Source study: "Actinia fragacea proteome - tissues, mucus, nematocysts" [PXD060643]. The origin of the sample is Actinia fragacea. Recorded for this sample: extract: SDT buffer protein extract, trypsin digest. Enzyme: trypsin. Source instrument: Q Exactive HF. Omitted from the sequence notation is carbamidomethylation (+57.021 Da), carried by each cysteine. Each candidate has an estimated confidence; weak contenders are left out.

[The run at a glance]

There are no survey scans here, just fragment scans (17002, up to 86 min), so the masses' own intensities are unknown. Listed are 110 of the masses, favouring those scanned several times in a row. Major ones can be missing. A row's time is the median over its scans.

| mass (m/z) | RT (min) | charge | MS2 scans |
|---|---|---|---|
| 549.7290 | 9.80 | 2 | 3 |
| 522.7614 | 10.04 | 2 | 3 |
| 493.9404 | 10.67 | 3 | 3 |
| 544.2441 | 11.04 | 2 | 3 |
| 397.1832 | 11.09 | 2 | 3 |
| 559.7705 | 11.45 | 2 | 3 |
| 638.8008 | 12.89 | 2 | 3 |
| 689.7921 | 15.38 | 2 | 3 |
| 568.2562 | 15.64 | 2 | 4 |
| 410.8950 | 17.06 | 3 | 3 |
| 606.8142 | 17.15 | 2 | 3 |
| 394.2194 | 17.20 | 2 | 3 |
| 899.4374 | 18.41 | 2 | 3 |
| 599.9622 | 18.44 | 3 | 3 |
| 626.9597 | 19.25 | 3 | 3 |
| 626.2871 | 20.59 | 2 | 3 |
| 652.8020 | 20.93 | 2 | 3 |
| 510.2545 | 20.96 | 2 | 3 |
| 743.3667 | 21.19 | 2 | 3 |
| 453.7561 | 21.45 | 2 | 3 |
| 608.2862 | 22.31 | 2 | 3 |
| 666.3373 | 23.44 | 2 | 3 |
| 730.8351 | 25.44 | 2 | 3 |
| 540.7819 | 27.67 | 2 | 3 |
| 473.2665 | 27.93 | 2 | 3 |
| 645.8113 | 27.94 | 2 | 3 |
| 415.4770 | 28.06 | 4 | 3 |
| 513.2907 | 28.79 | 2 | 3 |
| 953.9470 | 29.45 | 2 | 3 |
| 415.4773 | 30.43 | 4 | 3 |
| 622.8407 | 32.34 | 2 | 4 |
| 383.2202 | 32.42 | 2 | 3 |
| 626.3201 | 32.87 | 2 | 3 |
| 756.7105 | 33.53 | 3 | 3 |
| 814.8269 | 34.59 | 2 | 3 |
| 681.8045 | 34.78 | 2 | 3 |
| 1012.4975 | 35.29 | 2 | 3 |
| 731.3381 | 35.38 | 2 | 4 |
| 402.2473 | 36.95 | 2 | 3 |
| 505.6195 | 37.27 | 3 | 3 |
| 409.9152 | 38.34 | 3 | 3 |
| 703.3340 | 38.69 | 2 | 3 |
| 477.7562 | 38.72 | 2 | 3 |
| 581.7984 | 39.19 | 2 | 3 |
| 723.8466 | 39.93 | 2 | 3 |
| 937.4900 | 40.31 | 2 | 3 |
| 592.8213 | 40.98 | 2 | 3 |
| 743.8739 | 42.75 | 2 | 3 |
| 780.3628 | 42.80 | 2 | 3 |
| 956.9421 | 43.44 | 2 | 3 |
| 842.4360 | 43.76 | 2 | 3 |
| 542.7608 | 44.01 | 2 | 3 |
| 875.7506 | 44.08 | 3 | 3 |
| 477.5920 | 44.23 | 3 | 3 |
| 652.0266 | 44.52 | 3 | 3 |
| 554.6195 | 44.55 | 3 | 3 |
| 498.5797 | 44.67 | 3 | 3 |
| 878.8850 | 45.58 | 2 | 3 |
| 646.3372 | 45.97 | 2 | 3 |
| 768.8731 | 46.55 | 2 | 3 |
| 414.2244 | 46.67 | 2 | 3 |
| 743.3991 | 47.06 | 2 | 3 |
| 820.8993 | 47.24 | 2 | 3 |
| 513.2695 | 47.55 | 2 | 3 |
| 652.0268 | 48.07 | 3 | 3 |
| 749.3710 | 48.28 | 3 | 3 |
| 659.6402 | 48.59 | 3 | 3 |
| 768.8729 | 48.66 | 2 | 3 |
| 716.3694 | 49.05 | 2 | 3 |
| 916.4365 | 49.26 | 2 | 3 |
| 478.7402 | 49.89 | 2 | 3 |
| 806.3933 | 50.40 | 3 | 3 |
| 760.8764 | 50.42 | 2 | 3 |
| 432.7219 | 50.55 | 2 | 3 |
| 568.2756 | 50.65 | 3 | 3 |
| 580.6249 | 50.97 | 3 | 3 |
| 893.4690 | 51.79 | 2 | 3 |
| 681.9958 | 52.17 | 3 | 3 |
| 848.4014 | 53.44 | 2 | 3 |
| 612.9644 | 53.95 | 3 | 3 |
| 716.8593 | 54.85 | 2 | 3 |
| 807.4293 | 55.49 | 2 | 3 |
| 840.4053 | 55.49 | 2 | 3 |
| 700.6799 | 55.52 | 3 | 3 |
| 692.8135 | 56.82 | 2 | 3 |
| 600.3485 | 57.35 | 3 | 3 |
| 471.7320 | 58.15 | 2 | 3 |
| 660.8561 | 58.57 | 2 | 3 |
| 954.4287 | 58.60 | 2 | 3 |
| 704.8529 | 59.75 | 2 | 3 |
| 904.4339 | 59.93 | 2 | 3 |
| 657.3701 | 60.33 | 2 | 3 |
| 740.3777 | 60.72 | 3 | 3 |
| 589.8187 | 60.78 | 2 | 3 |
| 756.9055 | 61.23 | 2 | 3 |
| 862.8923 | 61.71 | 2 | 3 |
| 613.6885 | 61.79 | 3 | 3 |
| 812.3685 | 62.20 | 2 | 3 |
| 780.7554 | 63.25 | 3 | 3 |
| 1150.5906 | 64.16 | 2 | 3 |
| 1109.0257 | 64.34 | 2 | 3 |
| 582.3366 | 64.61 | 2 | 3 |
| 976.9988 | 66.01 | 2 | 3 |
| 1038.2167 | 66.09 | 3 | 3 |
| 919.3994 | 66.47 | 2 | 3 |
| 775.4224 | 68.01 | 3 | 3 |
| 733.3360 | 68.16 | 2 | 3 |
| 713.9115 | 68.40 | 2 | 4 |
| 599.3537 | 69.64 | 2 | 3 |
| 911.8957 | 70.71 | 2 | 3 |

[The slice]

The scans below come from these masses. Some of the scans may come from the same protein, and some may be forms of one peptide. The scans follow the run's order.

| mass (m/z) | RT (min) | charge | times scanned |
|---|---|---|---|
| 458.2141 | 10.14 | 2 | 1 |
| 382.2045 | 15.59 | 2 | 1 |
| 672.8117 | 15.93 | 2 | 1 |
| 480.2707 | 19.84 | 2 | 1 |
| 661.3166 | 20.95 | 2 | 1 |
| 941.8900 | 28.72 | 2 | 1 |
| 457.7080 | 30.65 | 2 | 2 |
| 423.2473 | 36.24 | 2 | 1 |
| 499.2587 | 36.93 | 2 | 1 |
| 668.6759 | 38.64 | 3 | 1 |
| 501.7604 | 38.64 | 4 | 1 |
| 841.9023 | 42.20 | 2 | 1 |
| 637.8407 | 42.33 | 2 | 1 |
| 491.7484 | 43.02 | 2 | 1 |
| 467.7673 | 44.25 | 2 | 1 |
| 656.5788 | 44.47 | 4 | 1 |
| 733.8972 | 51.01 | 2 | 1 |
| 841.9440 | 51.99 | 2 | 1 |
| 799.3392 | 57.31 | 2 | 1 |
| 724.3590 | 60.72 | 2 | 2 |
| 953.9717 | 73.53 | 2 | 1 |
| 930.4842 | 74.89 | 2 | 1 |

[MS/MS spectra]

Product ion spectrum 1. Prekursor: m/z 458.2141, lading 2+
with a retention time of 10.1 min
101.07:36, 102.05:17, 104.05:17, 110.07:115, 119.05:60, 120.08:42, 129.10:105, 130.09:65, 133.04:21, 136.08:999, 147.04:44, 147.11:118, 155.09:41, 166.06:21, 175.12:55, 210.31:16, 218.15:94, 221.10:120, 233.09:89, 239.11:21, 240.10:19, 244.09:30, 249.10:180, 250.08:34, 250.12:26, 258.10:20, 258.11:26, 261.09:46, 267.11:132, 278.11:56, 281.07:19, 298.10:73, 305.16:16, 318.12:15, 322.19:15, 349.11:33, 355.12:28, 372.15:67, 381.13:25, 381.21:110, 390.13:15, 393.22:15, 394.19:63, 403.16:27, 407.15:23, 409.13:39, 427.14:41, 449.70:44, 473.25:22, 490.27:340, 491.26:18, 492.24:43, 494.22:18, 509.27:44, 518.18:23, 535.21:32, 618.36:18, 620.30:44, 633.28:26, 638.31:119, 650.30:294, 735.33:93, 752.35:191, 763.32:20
Call: YNEQYAK
Posterior probability: 99%
Source protein: Uncharacterized protein LOC116294986 (LOC116294986, A0A6P8HTI4, Actinia tenebrosa)
Fragment annotation: y1 = 147.11, y2 = 218.15, y3 = 381.21, y4 = 509.27, y5 = 638.31, y6 = 752.35, b2 = 278.11, b3 = 407.15, b4 = 535.21, y1-H2O = 129.10, y1-NH3 = 130.09, y4-H2O = 491.26, y4-NH3 = 492.24, y5-H2O = 620.30, y6-NH3 = 735.33, b2-NH3 = 261.09, b3-NH3 = 390.13, b4-NH3 = 518.18, a2 = 250.12, prec-NH3++ = 449.70, internal-EQ-H2O = 240.10, internal-NE = 244.09, internal-EQ = 258.11, internal-NEQ = 372.15, immonium Q = 101.07, immonium E = 102.05, immonium Y = 136.08

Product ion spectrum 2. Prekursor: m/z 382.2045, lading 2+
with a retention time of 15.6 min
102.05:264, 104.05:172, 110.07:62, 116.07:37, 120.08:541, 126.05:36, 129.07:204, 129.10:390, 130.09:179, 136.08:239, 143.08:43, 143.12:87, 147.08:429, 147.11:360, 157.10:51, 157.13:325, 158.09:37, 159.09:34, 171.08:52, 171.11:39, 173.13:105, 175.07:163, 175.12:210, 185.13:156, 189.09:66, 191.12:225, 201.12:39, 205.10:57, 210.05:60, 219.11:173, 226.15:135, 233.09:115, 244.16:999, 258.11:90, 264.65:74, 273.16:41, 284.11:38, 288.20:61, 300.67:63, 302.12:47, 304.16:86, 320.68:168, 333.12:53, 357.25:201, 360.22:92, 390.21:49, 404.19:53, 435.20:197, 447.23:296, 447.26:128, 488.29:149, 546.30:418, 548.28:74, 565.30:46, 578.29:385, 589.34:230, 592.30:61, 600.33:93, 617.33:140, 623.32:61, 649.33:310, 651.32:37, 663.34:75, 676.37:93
Call: SSTMLPK
Posterior probability: 99%
Source protein: S-methyl-5'-thioadenosine phosphorylase (LOC116299159, A0A6P8I522, Actinia tenebrosa)
Fragment annotation: y1 = 147.11, y2 = 244.16, y3 = 357.25, y4 = 488.29, y5 = 589.34, y6 = 676.37, b2 = 175.07, y1-H2O = 129.10, y1-NH3 = 130.09, y2-H2O = 226.15, b3-H2O = 258.11, a2 = 147.08, immonium M = 104.05

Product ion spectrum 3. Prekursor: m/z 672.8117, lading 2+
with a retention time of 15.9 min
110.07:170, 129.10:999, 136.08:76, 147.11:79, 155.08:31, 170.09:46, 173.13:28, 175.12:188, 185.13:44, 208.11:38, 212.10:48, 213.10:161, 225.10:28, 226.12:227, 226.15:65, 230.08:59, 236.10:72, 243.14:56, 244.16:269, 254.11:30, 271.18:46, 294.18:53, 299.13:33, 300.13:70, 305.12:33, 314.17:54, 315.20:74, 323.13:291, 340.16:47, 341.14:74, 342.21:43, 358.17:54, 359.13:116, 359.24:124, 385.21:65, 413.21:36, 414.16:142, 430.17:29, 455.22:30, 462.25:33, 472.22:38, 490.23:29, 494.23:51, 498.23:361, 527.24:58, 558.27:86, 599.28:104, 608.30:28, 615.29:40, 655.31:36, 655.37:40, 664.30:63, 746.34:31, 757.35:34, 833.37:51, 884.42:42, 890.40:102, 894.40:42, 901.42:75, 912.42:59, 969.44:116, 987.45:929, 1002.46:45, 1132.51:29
Call: DNKPGSFTPTSHG
Posterior probability: 99%
Source protein: Uncharacterized protein LOC116294986 (LOC116294986, A0A6P8HTI4, Actinia tenebrosa)
Fragment annotation: y2 = 213.10, y3 = 300.13, y5 = 498.23, y8 = 833.37, y9 = 890.40, y10 = 987.45, y10++ = 494.23, y11++ = 558.27, y12++ = 615.29, b2 = 230.08, b3 = 358.17, b4 = 455.22, b6 = 599.28, b7 = 746.34, b11 = 1132.51, y10-H2O = 969.44, b3-H2O = 340.16, b3-NH3 = 341.14, prec-NH3++ = 664.30, internal-PGSFT = 490.23, immonium H = 110.07

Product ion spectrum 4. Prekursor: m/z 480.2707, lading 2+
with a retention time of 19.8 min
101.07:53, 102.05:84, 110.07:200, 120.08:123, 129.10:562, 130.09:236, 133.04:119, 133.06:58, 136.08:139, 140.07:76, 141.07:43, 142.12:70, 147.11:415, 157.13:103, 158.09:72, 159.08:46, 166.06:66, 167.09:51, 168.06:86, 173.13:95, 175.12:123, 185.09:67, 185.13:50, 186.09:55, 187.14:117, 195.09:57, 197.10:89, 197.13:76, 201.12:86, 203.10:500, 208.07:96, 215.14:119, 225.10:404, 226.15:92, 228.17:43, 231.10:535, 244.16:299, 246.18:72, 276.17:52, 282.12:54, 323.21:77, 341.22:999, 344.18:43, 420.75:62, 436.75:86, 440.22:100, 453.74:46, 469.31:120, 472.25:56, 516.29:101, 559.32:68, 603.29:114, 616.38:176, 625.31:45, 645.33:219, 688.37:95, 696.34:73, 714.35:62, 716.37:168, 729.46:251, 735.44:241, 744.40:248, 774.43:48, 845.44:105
Call: SHGFLTAVK
Posterior probability: 99%
Source protein: Uncharacterized protein LOC116294986 (LOC116294986, A0A6P8HTI4, Actinia tenebrosa)
Fragment annotation: y1 = 147.11, y2 = 246.18, y7 = 735.44, y8++ = 436.75, b2 = 225.10, b3 = 282.12, b7 = 714.35, y1-H2O = 129.10, y1-NH3 = 130.09, y2-H2O = 228.17, y4-NH3++ = 201.12, b6-H2O = 625.31, b7-H2O = 696.34, a2 = 197.10, immonium H = 110.07, immonium F = 120.08

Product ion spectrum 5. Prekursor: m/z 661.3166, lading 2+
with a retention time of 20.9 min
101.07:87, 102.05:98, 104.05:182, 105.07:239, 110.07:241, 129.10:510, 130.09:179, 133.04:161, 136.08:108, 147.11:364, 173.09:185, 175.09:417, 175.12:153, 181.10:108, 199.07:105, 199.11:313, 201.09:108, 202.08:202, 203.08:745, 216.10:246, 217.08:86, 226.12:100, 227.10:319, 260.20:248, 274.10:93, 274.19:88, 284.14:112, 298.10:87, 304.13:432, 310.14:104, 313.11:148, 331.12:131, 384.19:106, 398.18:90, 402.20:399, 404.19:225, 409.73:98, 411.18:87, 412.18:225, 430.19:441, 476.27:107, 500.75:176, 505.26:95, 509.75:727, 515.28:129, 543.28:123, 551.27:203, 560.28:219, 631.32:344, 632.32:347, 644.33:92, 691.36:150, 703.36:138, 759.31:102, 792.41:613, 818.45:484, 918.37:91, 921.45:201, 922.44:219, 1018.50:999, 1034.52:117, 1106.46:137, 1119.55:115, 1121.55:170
Call: MATPETSQSEIK
Posterior probability: 99%
Source protein: Uncharacterized protein LOC116304415 (LOC116304415, A0A6P8IV47, Actinia tenebrosa)
Fragment annotation: y1 = 147.11, y2 = 260.20, y4 = 476.27, y6 = 691.36, y7 = 792.41, y8 = 921.45, y9 = 1018.50, y9++ = 509.75, y10 = 1119.55, y10++ = 560.28, b2 = 203.08, b3 = 304.13, y1-H2O = 129.10, y1-NH3 = 130.09, y9-H2O++ = 500.75, y10-H2O++ = 551.27, a2 = 175.09, internal-AT = 173.09, internal-TP-H2O = 181.10, internal-SE-H2O = 199.07, internal-TP = 199.11, internal-SQ = 216.10, internal-SE = 217.08, internal-PE = 227.10, immonium Q = 101.07, immonium E = 102.05, immonium M = 104.05, y8 iso1 = 922.44

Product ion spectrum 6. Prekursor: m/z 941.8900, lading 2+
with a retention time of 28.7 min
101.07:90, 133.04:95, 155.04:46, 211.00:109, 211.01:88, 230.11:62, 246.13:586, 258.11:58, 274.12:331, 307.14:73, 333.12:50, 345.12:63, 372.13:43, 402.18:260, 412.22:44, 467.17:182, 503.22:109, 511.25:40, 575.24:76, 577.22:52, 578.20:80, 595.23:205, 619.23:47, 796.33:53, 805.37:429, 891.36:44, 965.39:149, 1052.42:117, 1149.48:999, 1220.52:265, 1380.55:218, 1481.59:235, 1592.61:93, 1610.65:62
Call: no peptide assigned

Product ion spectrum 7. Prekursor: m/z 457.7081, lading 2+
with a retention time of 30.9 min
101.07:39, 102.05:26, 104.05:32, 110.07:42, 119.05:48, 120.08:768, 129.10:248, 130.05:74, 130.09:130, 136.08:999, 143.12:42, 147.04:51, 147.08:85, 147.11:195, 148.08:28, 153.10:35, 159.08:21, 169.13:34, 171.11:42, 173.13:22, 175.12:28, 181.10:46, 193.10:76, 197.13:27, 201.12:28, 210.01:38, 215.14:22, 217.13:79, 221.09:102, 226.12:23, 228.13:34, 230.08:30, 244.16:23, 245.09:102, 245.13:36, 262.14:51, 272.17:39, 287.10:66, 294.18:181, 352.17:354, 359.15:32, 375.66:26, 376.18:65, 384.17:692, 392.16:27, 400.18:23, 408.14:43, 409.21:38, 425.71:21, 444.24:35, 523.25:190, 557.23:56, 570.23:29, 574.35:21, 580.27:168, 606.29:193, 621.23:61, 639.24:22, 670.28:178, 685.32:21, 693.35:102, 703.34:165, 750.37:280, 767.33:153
Call: FPM[Oxidation]FNDK
Posterior probability: 99%
Source protein: Skeletal aspartic acid-rich protein 2-like isoform X1 (LOC116300756, A0A6P8IFK8, Actinia tenebrosa)
Fragment annotation: y1 = 147.11, y2 = 262.14, y3 = 376.18, y4 = 523.25, y5 = 670.28, y6 = 767.33, y6++ = 384.17, b2 = 245.13, b3 = 392.16, y1-H2O = 129.10, y1-NH3 = 130.09, y3-NH3 = 359.15, y5-CH4SO = 606.29, y6-CH4SO = 703.34, y6-CH4SO++ = 352.17, y6-NH3++ = 375.66, a2 = 217.13, prec-CH4SO++ = 425.71, internal-PM[Oxidation]FND = 621.23, immonium M = 104.05, immonium F = 120.08

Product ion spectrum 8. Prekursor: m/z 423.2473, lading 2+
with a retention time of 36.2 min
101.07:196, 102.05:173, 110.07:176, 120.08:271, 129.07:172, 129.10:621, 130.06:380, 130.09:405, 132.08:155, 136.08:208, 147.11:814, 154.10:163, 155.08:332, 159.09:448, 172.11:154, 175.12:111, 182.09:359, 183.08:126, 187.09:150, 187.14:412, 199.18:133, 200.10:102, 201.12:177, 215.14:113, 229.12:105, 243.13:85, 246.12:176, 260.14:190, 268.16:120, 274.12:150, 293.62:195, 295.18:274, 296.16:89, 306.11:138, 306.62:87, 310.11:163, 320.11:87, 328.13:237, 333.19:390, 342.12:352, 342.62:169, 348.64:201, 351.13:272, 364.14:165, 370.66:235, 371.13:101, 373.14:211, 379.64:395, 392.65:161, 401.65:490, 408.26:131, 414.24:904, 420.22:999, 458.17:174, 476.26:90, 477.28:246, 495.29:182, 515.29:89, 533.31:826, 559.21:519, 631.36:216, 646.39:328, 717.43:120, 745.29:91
Call: QAIISWK
Posterior probability: 98%
Source protein: Uncharacterized protein LOC116296138 (LOC116296138, A0A6P8HU84, Actinia tenebrosa)
Fragment annotation: y1 = 147.11, y2 = 333.19, y3 = 420.22, y4 = 533.31, y5 = 646.39, y6 = 717.43, b2 = 200.10, y1-H2O = 129.10, y1-NH3 = 130.09, y4-H2O = 515.29, b2-H2O = 182.09, b2-NH3 = 183.08, b3-H2O = 295.18, b3-NH3 = 296.16, b4-H2O = 408.26, b5-H2O = 495.29, a1 = 101.07, a2 = 172.11, prec-H2O++ = 414.24, internal-IS = 201.12, internal-SW-CO = 246.12, internal-SW = 274.12, immonium W = 159.09

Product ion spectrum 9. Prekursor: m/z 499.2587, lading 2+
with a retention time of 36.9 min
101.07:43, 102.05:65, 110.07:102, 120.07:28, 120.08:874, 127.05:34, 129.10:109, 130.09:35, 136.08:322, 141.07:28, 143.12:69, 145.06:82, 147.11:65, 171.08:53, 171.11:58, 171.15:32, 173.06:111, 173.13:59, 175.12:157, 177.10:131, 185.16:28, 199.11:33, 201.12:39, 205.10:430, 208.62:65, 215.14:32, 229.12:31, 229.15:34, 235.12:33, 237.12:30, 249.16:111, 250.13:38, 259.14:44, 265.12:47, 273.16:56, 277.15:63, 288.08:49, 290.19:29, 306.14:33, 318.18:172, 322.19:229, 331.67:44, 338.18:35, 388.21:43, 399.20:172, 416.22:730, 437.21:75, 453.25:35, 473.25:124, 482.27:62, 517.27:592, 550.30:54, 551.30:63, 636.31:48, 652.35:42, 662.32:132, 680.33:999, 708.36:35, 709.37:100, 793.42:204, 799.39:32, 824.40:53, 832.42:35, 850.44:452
Call: FGLYTPGSR
Posterior probability: 99%
Source protein: coproporphyrinogen oxidase (LOC116291989, A0A6P8HGW6, Actinia tenebrosa)
Fragment annotation: y1 = 175.12, y4 = 416.22, y4++ = 208.62, y5 = 517.27, y5++ = 259.14, y6 = 680.33, y7 = 793.42, y8 = 850.44, b2 = 205.10, b3 = 318.18, y4-NH3 = 399.20, y5-H2O++ = 250.13, y6-H2O = 662.32, y6-H2O++ = 331.67, y7-H2O++ = 388.21, y8-H2O = 832.42, a2 = 177.10, a3 = 290.19, internal-GS-H2O = 127.05, internal-GL-CO = 143.12, internal-GS = 145.06, internal-GL = 171.11, internal-TP = 199.11, internal-YT-CO = 237.12, internal-LY-CO = 249.16, internal-YT = 265.12, internal-LY = 277.15, immonium F = 120.08, immonium Y = 136.08

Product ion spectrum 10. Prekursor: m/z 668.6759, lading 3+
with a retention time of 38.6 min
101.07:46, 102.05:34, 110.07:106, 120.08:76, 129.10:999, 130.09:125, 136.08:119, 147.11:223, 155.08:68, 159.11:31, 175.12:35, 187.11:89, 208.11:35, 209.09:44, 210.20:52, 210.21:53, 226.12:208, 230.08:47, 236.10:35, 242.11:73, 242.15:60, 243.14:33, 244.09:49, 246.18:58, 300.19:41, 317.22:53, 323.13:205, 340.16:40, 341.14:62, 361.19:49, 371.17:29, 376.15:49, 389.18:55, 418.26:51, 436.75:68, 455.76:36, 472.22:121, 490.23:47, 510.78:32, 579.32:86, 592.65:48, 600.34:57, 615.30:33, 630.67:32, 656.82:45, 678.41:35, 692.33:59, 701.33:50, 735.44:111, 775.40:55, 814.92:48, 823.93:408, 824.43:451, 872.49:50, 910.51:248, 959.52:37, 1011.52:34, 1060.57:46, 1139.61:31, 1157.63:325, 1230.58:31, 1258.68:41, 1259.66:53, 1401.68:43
Against scan 3, this peptide measures about 659.40 Da heavier. Recurring here: scan 3's b2. Moved by the same mass, divided by the ion's charge: scan 3's y2 to 872.49 (y8 here), y3 to 959.52 (y9 here), y5 to 1157.63 (y11 here), y10++ to 823.93 (y16++ here).
Call: DNKPGSFTPTSHGFLTAVK
Posterior probability: 99%
Source protein: Uncharacterized protein LOC116294986 (LOC116294986, A0A6P8HTI4, Actinia tenebrosa)
Fragment annotation: y1 = 147.11, y2 = 246.18, y3 = 317.22, y3++ = 159.11, y4 = 418.26, y6 = 678.41, y7 = 735.44, y8 = 872.49, y8++ = 436.75, y9 = 959.52, y10 = 1060.57, y11 = 1157.63, y11++ = 579.32, y12 = 1258.68, y15++ = 775.40, y16++ = 823.93, b2 = 230.08, y1-H2O = 129.10, y1-NH3 = 130.09, y3-NH3 = 300.19, y11-H2O = 1139.61, y16-H2O++ = 814.92, b3-H2O = 340.16, b3-NH3 = 341.14, internal-PGS = 242.11, internal-PGSF = 389.18, internal-PGSFT = 490.23, immonium H = 110.07, immonium F = 120.08, y16++ iso1 = 824.43

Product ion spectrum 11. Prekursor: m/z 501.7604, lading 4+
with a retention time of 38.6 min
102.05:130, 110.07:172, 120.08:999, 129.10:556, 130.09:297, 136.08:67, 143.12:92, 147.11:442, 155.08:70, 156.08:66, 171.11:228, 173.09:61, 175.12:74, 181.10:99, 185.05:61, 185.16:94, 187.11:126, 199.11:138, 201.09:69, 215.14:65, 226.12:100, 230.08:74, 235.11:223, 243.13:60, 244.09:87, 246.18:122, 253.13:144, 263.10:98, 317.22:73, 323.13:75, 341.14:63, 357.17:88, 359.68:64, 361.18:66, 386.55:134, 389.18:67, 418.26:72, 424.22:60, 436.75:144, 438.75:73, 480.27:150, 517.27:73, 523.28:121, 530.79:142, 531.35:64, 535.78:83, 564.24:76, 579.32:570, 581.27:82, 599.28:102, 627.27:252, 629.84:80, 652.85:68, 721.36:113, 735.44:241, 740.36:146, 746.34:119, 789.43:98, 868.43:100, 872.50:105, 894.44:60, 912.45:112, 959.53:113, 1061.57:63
The same neutral mass as scan 10, at another charge and at about the same time. Recurring here: that scan's y2, y3, y4, y7, y8, y8++, y9 and y11++.
Call: DNKPGSFTPTSHGFLTAVK
Posterior probability: 99%
Source protein: Uncharacterized protein LOC116294986 (LOC116294986, A0A6P8HTI4, Actinia tenebrosa)
Fragment annotation: y1 = 147.11, y2 = 246.18, y3 = 317.22, y4 = 418.26, y5 = 531.35, y7 = 735.44, y8 = 872.50, y8++ = 436.75, y9 = 959.53, y9++ = 480.27, y10++ = 530.79, y11++ = 579.32, y11+++ = 386.55, y12++ = 629.84, y15+++ = 517.27, b2 = 230.08, b6 = 599.28, b7 = 746.34, y1-H2O = 129.10, y1-NH3 = 130.09, b3-NH3 = 341.14, b6-H2O = 581.27, internal-AV-CO = 143.12, internal-PG = 155.08, internal-AV = 171.11, internal-TA = 173.09, internal-TP-H2O = 181.10, internal-TP = 199.11, internal-LT = 215.14, internal-SF = 235.11, internal-PGSF = 389.18, immonium H = 110.07, immonium F = 120.08

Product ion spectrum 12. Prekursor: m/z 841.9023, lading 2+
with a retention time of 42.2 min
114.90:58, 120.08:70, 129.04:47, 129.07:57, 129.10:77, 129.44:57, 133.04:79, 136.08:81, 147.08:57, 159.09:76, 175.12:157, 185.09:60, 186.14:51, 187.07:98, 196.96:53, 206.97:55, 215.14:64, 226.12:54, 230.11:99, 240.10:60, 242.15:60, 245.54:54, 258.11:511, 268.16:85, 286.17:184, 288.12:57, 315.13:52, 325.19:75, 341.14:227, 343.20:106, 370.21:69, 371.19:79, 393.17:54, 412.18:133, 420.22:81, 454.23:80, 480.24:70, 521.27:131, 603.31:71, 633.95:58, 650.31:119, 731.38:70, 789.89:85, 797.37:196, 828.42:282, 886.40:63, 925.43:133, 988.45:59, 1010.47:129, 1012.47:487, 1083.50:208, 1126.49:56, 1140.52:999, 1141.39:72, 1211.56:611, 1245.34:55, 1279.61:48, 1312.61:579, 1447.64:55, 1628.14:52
Call: ADALTAGASQFETSASR
Posterior probability: 99%
Source protein: Vesicle-associated membrane protein 3-like (LOC116304659, A0A6P8ITE9, Actinia tenebrosa)
Fragment annotation: y1 = 175.12, y4 = 420.22, y5 = 521.27, y6 = 650.31, y7 = 797.37, y8 = 925.43, y9 = 1012.47, y10 = 1083.50, y11 = 1140.52, y12 = 1211.56, y13 = 1312.61, b2 = 187.07, b3 = 258.11, b4 = 371.19, b3-H2O = 240.10, b5-H2O = 454.23, a3 = 230.11, a4 = 343.20, internal-AG = 129.07, internal-LT = 215.14, internal-ALT-H2O = 268.16, internal-ALT = 286.17, immonium F = 120.08

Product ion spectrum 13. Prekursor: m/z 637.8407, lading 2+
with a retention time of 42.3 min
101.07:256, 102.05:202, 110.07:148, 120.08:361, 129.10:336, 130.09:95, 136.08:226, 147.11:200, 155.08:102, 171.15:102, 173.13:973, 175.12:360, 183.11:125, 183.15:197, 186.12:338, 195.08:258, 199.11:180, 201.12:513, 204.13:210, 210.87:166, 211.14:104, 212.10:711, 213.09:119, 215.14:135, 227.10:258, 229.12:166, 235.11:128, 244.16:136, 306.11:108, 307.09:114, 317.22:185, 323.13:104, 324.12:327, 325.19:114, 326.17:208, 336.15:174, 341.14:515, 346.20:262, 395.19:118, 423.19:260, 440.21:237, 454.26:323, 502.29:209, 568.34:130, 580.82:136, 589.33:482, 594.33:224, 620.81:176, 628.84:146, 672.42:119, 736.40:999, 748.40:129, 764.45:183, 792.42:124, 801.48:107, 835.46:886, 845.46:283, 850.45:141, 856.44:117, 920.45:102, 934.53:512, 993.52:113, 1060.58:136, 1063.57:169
Call: NPEVVFSGGALGK
Posterior probability: 99%
Source protein: Echinoderm microtubule-associated protein-like 6 (LOC116305603, A0A6P8IWD2, Actinia tenebrosa)
Fragment annotation: y1 = 147.11, y2 = 204.13, y3 = 317.22, y6 = 502.29, y7 = 589.33, y8 = 736.40, y9 = 835.46, y10 = 934.53, y11 = 1063.57, y12++ = 580.82, b2 = 212.10, b3 = 341.14, b4 = 440.21, y1-H2O = 129.10, y1-NH3 = 130.09, y2-H2O = 186.12, b2-NH3 = 195.08, b3-H2O = 323.13, b3-NH3 = 324.12, b4-NH3 = 423.19, prec-H2O++ = 628.84, internal-PE-CO = 199.11, internal-EV-CO = 201.12, internal-PE = 227.10, internal-EV = 229.12, internal-FS = 235.11, internal-PEV = 326.17, immonium E = 102.05, immonium F = 120.08

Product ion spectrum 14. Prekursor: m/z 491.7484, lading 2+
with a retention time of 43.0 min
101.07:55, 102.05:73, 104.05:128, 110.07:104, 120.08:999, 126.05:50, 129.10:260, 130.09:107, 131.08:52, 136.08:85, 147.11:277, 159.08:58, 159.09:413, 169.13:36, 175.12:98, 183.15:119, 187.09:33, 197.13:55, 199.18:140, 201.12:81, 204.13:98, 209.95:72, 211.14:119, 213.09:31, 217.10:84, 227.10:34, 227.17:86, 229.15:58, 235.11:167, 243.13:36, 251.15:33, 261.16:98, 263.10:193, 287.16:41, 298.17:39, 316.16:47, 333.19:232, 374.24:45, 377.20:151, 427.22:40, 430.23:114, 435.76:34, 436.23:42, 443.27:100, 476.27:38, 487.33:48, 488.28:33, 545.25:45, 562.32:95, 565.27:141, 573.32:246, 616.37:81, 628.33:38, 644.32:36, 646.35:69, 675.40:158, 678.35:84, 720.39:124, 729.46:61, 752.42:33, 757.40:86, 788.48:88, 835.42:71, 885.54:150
Call: FDFPVTEK
Posterior probability: 99%
Source protein: Echinoderm microtubule-associated protein-like 6 (LOC116305603, A0A6P8IWD2, Actinia tenebrosa)
Fragment annotation: y1 = 147.11, y3 = 377.20, y4 = 476.27, y5 = 573.32, y5++ = 287.16, y6 = 720.39, y7 = 835.42, b2 = 263.10, y1-H2O = 129.10, y1-NH3 = 130.09, a2 = 235.11, internal-PVT = 298.17, internal-PVTE = 427.22, immonium E = 102.05, immonium F = 120.08

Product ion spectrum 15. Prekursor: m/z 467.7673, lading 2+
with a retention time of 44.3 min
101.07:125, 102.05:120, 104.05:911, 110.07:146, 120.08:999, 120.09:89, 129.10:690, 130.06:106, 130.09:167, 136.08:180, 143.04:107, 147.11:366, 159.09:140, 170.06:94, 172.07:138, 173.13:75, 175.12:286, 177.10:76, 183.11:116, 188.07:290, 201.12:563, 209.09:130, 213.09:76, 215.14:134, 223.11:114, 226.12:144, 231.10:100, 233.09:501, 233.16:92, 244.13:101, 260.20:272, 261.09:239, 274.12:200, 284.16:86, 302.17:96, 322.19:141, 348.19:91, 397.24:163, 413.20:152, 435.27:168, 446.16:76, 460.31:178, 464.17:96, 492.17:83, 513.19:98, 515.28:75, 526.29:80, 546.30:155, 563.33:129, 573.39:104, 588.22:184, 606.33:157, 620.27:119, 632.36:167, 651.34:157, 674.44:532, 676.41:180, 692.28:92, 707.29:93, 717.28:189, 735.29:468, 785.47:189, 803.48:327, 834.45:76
Call: METLSILK
Posterior probability: 99%
Source protein: Echinoderm microtubule-associated protein-like 6 (LOC116305603, A0A6P8IWD2, Actinia tenebrosa)
Fragment annotation: y1 = 147.11, y2 = 260.20, y4 = 460.31, y5 = 573.39, y6 = 674.44, y7 = 803.48, b2 = 261.09, y1-H2O = 129.10, y1-NH3 = 130.09, y7-H2O = 785.47, a2 = 233.09, internal-TLS-H2O = 284.16, internal-TLS = 302.17, immonium E = 102.05, immonium M = 104.05

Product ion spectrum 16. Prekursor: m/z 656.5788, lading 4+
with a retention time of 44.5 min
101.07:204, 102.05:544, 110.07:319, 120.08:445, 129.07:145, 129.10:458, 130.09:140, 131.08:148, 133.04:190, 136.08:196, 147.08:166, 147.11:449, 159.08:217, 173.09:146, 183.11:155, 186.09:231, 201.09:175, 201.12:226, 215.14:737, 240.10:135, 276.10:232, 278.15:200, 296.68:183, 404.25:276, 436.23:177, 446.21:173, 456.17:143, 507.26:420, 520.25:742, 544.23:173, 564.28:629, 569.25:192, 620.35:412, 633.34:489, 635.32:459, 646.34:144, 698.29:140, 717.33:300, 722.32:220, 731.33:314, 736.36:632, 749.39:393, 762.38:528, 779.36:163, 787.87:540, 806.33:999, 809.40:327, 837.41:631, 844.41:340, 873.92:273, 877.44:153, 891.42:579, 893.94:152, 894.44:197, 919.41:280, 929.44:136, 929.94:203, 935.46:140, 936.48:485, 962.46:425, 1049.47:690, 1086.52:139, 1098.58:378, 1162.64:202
Call: ANIYALEQEGCTHVVVTTACGSLK picked at isotope +2
Posterior probability: 90%
Source protein: S-methyl-5'-thioadenosine phosphorylase (LOC116299159, A0A6P8I522, Actinia tenebrosa)
Fragment annotation: y1 = 147.11, y4 = 404.25, y5 = 564.28, y6 = 635.32, y7 = 736.36, y8 = 837.41, y9 = 936.48, b2 = 186.09, y1-H2O = 129.10, y1-NH3 = 130.09, internal-GCTH = 456.17, immonium Q = 101.07, immonium E = 102.05, immonium H = 110.07, immonium C(cam) = 133.04, immonium Y = 136.08

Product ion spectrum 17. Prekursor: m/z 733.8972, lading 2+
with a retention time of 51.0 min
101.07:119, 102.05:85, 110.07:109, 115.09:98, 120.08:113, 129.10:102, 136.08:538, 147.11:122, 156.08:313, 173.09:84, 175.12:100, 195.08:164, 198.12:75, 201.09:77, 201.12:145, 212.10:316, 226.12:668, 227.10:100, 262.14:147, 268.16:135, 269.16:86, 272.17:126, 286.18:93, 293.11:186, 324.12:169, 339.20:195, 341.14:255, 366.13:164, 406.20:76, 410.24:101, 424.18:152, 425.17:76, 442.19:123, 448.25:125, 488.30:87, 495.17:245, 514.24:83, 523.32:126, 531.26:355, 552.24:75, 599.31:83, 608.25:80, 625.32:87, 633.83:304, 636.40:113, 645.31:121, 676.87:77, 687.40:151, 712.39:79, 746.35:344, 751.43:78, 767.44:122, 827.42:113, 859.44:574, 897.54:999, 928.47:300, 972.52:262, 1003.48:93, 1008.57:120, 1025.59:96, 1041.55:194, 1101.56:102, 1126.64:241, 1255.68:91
Call: NPETQPLAQLIDK
Posterior probability: 99%
Source protein: Uncharacterized protein LOC116304415 (LOC116304415, A0A6P8IV47, Actinia tenebrosa)
Fragment annotation: y1 = 147.11, y2 = 262.14, y4 = 488.30, y6 = 687.40, y8 = 897.54, y9 = 1025.59, y10 = 1126.64, y11 = 1255.68, y12++ = 676.87, b2 = 212.10, b3 = 341.14, b4 = 442.19, y1-H2O = 129.10, y9-NH3 = 1008.57, b2-NH3 = 195.08, b3-NH3 = 324.12, b4-H2O = 424.18, b4-NH3 = 425.17, b5-H2O = 552.24, internal-QPL = 339.20, internal-QPLA = 410.24, internal-PLAQL = 523.32, internal-PLAQLI = 636.40, immonium Q = 101.07, immonium E = 102.05

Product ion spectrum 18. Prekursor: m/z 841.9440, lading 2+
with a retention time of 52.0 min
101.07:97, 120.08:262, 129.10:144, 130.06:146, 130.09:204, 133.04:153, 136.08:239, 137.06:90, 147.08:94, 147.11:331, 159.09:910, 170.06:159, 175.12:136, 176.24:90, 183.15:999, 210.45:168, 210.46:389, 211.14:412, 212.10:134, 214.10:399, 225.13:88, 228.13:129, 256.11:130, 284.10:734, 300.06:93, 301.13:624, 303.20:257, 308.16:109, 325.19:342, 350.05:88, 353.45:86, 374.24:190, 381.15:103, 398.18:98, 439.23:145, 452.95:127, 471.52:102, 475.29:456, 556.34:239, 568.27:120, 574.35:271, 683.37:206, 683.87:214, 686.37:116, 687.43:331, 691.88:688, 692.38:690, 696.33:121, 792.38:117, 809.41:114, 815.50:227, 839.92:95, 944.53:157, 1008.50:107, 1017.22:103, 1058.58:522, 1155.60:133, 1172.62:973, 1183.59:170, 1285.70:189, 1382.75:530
Call: WNPINNEQLVTAGVK
Posterior probability: 99%
Source protein: Echinoderm microtubule-associated protein-like 6 (LOC116305603, A0A6P8IWD2, Actinia tenebrosa)
Fragment annotation: y1 = 147.11, y3 = 303.20, y4 = 374.24, y5 = 475.29, y6 = 574.35, y7 = 687.43, y8 = 815.50, y9 = 944.53, y10 = 1058.58, y11 = 1172.62, y12 = 1285.70, y13 = 1382.75, y13++ = 691.88, b2 = 301.13, b3 = 398.18, y1-H2O = 129.10, y1-NH3 = 130.09, y6-H2O = 556.34, y11-NH3 = 1155.60, y13-NH3++ = 683.37, b2-NH3 = 284.10, b3-NH3 = 381.15, internal-PI-CO = 183.15, internal-PI = 211.14, internal-NP = 212.10, internal-IN = 228.13, internal-NPI = 325.19, internal-NPIN = 439.23, internal-PINNE = 568.27, internal-PINNEQ = 696.33, immonium Q = 101.07, immonium W = 159.09, y13-NH3++ iso1 = 683.87, y13++ iso1 = 692.38

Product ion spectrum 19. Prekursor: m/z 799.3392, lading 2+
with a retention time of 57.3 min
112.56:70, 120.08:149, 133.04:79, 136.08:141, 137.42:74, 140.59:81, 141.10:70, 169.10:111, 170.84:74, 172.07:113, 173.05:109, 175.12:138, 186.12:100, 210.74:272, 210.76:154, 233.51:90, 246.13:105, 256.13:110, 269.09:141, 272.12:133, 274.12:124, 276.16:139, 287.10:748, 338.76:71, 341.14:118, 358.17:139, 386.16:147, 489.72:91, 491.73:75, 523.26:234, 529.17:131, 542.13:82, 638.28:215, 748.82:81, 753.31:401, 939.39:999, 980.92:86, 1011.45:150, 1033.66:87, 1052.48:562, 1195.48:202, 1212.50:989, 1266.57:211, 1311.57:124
Call: DGNVCLWDDNFSR
Posterior probability: 99%
Source protein: Echinoderm microtubule-associated protein-like 6 (LOC116305603, A0A6P8IWD2, Actinia tenebrosa)
Fragment annotation: y1 = 175.12, y4 = 523.26, y5 = 638.28, y6 = 753.31, y7 = 939.39, y8 = 1052.48, y9 = 1212.50, y10 = 1311.57, b2 = 173.05, b3 = 287.10, b4 = 386.16, y9-NH3 = 1195.48, b3-H2O = 269.09, b5-NH3 = 529.17, a4 = 358.17, internal-GN = 172.07, internal-CL-CO = 246.13, internal-CL = 274.12, immonium F = 120.08, immonium C(cam) = 133.04

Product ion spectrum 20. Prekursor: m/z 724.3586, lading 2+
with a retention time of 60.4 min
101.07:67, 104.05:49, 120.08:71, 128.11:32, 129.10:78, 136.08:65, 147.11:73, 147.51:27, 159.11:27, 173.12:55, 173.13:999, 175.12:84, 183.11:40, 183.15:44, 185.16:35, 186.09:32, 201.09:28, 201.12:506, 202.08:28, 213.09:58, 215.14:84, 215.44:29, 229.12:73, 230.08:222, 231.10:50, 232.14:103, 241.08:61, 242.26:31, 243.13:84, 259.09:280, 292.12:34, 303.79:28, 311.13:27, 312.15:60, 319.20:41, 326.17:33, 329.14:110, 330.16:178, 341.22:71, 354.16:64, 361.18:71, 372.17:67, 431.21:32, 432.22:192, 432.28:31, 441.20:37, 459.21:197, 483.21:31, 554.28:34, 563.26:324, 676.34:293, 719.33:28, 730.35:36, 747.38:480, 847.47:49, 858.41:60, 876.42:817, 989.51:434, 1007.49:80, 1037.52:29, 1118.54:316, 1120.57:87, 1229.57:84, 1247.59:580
Call: TVEEIEALMAEGR
Posterior probability: 99%
Source protein: Xaa-Pro dipeptidase (LOC116293104, A0A6P8HKP6, Actinia tenebrosa)
Fragment annotation: y1 = 175.12, y2 = 232.14, y3 = 361.18, y4 = 432.22, y5 = 563.26, y6 = 676.34, y7 = 747.38, y8 = 876.42, y9 = 989.51, y10 = 1118.54, y11 = 1247.59, b2 = 201.12, b3 = 330.16, b4 = 459.21, y7-NH3 = 730.35, y8-H2O = 858.41, y11-H2O = 1229.57, b2-H2O = 183.11, b3-H2O = 312.15, b4-H2O = 441.20, b5-H2O = 554.28, a2 = 173.13, a4 = 431.21, internal-EA = 201.09, internal-EI-CO = 215.14, internal-VE = 229.12, internal-EE-CO = 231.10, internal-EE-H2O = 241.08, internal-EI = 243.13, internal-EE = 259.09, internal-EEI-H2O = 354.16, internal-EEI = 372.17, immonium M = 104.05

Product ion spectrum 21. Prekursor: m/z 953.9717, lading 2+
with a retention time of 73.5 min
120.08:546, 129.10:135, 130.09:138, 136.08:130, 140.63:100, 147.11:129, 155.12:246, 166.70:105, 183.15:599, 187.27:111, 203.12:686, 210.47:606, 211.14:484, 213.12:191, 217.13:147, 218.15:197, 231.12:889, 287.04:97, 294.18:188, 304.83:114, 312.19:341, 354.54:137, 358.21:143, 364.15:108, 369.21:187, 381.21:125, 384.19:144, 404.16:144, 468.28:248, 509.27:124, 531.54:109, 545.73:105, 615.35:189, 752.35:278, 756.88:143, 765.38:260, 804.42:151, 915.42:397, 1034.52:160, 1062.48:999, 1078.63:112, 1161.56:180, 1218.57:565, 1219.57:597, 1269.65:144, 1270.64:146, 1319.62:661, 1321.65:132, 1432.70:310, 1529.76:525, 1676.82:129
Relative to scan 1, the neutral mass is about 991.52 Da heavier. Recurring here: that scan's y1, y2, y3, y4 and y6.
Call: VMFPLTGVFYNEQYAK
Posterior probability: 99%
Source protein: Uncharacterized protein LOC116294986 (LOC116294986, A0A6P8HTI4, Actinia tenebrosa)
Fragment annotation: y1 = 147.11, y2 = 218.15, y3 = 381.21, y4 = 509.27, y6 = 752.35, y7 = 915.42, y8 = 1062.48, y9 = 1161.56, y10 = 1218.57, y11 = 1319.62, y12 = 1432.70, y13 = 1529.76, y13++ = 765.38, y14 = 1676.82, b2 = 231.12, y1-H2O = 129.10, y1-NH3 = 130.09, y13-NH3++ = 756.88, a2 = 203.12, internal-PL-CO = 183.15, internal-PL = 211.14, internal-PLT-H2O = 294.18, internal-PLT = 312.19, internal-FPL = 358.21, internal-PLTG = 369.21, internal-PLTGV = 468.28, internal-PLTGVF = 615.35, immonium F = 120.08, immonium Y = 136.08, y10 iso1 = 1219.57

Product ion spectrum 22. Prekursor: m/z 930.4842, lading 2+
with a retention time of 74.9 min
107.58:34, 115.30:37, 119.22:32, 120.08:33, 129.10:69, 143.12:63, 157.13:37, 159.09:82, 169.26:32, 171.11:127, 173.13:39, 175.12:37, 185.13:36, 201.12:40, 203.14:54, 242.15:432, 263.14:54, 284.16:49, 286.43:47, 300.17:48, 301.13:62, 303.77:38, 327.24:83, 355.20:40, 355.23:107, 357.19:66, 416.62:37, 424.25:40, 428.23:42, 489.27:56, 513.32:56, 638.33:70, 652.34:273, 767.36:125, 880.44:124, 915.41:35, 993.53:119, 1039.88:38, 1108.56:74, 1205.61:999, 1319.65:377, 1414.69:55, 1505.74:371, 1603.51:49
Call: GIAIWNPDLLDYGGLSR
Posterior probability: 99%
Source protein: Di-N-acetylchitobiase (LOC116293825, A0A6P8HN95, Actinia tenebrosa)
Fragment annotation: y1 = 175.12, y5 = 489.27, y6 = 652.34, y7 = 767.36, y8 = 880.44, y9 = 993.53, y10 = 1108.56, y11 = 1205.61, y12 = 1319.65, y13 = 1505.74, b2 = 171.11, b3 = 242.15, b4 = 355.23, b6-NH3 = 638.33, a2 = 143.12, a4 = 327.24, internal-IA-CO = 157.13, internal-LS-CO = 173.13, internal-IA = 185.13, internal-LS = 201.12, internal-IW = 300.17, internal-WN = 301.13, immonium W = 159.09

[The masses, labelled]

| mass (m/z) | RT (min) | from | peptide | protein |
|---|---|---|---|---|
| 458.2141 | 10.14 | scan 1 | YNEQYAK | Uncharacterized protein LOC116294986 (A0A6P8HTI4) |
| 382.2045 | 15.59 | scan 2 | SSTMLPK | S-methyl-5'-thioadenosine phosphorylase (A0A6P8I522) |
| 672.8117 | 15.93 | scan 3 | DNKPGSFTPTSHG | Uncharacterized protein LOC116294986 (A0A6P8HTI4) |
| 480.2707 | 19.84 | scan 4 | SHGFLTAVK | Uncharacterized protein LOC116294986 (A0A6P8HTI4) |
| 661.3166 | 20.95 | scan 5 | MATPETSQSEIK | Uncharacterized protein LOC116304415 (A0A6P8IV47) |
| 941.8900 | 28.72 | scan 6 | unknown | - |
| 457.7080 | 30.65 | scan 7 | FPM[Oxidation]FNDK | Skeletal aspartic acid-rich protein 2-like isoform X1 (A0A6P8IFK8) |
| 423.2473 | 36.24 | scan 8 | QAIISWK | Uncharacterized protein LOC116296138 (A0A6P8HU84) |
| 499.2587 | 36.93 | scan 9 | FGLYTPGSR | coproporphyrinogen oxidase (A0A6P8HGW6) |
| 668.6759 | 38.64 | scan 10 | DNKPGSFTPTSHGFLTAVK | Uncharacterized protein LOC116294986 (A0A6P8HTI4) |
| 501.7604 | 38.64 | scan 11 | DNKPGSFTPTSHGFLTAVK | Uncharacterized protein LOC116294986 (A0A6P8HTI4) |
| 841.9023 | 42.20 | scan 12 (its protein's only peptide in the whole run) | ADALTAGASQFETSASR | Vesicle-associated membrane protein 3-like (A0A6P8ITE9) (rests on one peptide) |
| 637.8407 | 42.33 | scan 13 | NPEVVFSGGALGK | Echinoderm microtubule-associated protein-like 6 (A0A6P8IWD2) |
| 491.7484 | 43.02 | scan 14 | FDFPVTEK | Echinoderm microtubule-associated protein-like 6 (A0A6P8IWD2) |
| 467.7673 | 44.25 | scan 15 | METLSILK | Echinoderm microtubule-associated protein-like 6 (A0A6P8IWD2) |
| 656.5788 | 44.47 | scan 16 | ANIYALEQEGCTHVVVTTACGSLK picked at isotope +2 | S-methyl-5'-thioadenosine phosphorylase (A0A6P8I522) |
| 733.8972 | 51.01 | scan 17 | NPETQPLAQLIDK | Uncharacterized protein LOC116304415 (A0A6P8IV47) |
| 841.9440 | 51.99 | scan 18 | WNPINNEQLVTAGVK | Echinoderm microtubule-associated protein-like 6 (A0A6P8IWD2) |
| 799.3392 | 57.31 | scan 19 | DGNVCLWDDNFSR | Echinoderm microtubule-associated protein-like 6 (A0A6P8IWD2) |
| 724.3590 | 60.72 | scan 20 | TVEEIEALMAEGR | Xaa-Pro dipeptidase (A0A6P8HKP6) |
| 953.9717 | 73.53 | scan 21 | VMFPLTGVFYNEQYAK | Uncharacterized protein LOC116294986 (A0A6P8HTI4) |
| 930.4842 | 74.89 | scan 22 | GIAIWNPDLLDYGGLSR | Di-N-acetylchitobiase (A0A6P8HN95) |

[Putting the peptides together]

- Scans 1, 3, 4, 10, 11 and 21: 5 peptides of Uncharacterized protein LOC116294986 (LOC116294986, A0A6P8HTI4, Actinia tenebrosa). These scans cover residues 44-62 and 107-122 of its 187 residues.
- Scans 2 and 16: 2 peptides of S-methyl-5'-thioadenosine phosphorylase (LOC116299159, A0A6P8I522, Actinia tenebrosa). These scans cover residues 72-95 and 272-278 of its 279 residues.
- Scans 5 and 17: 2 peptides of Uncharacterized protein LOC116304415 (LOC116304415, A0A6P8IV47, Actinia tenebrosa). These scans cover residues 269-281 and 876-887 of its 1391 residues.
- Scans 13, 14, 15, 18 and 19: 5 peptides of Echinoderm microtubule-associated protein-like 6 (LOC116305603, A0A6P8IWD2, Actinia tenebrosa). These scans cover residues 766-773, 829-843, 879-891, 927-939 and 1925-1932 of its 1974 residues.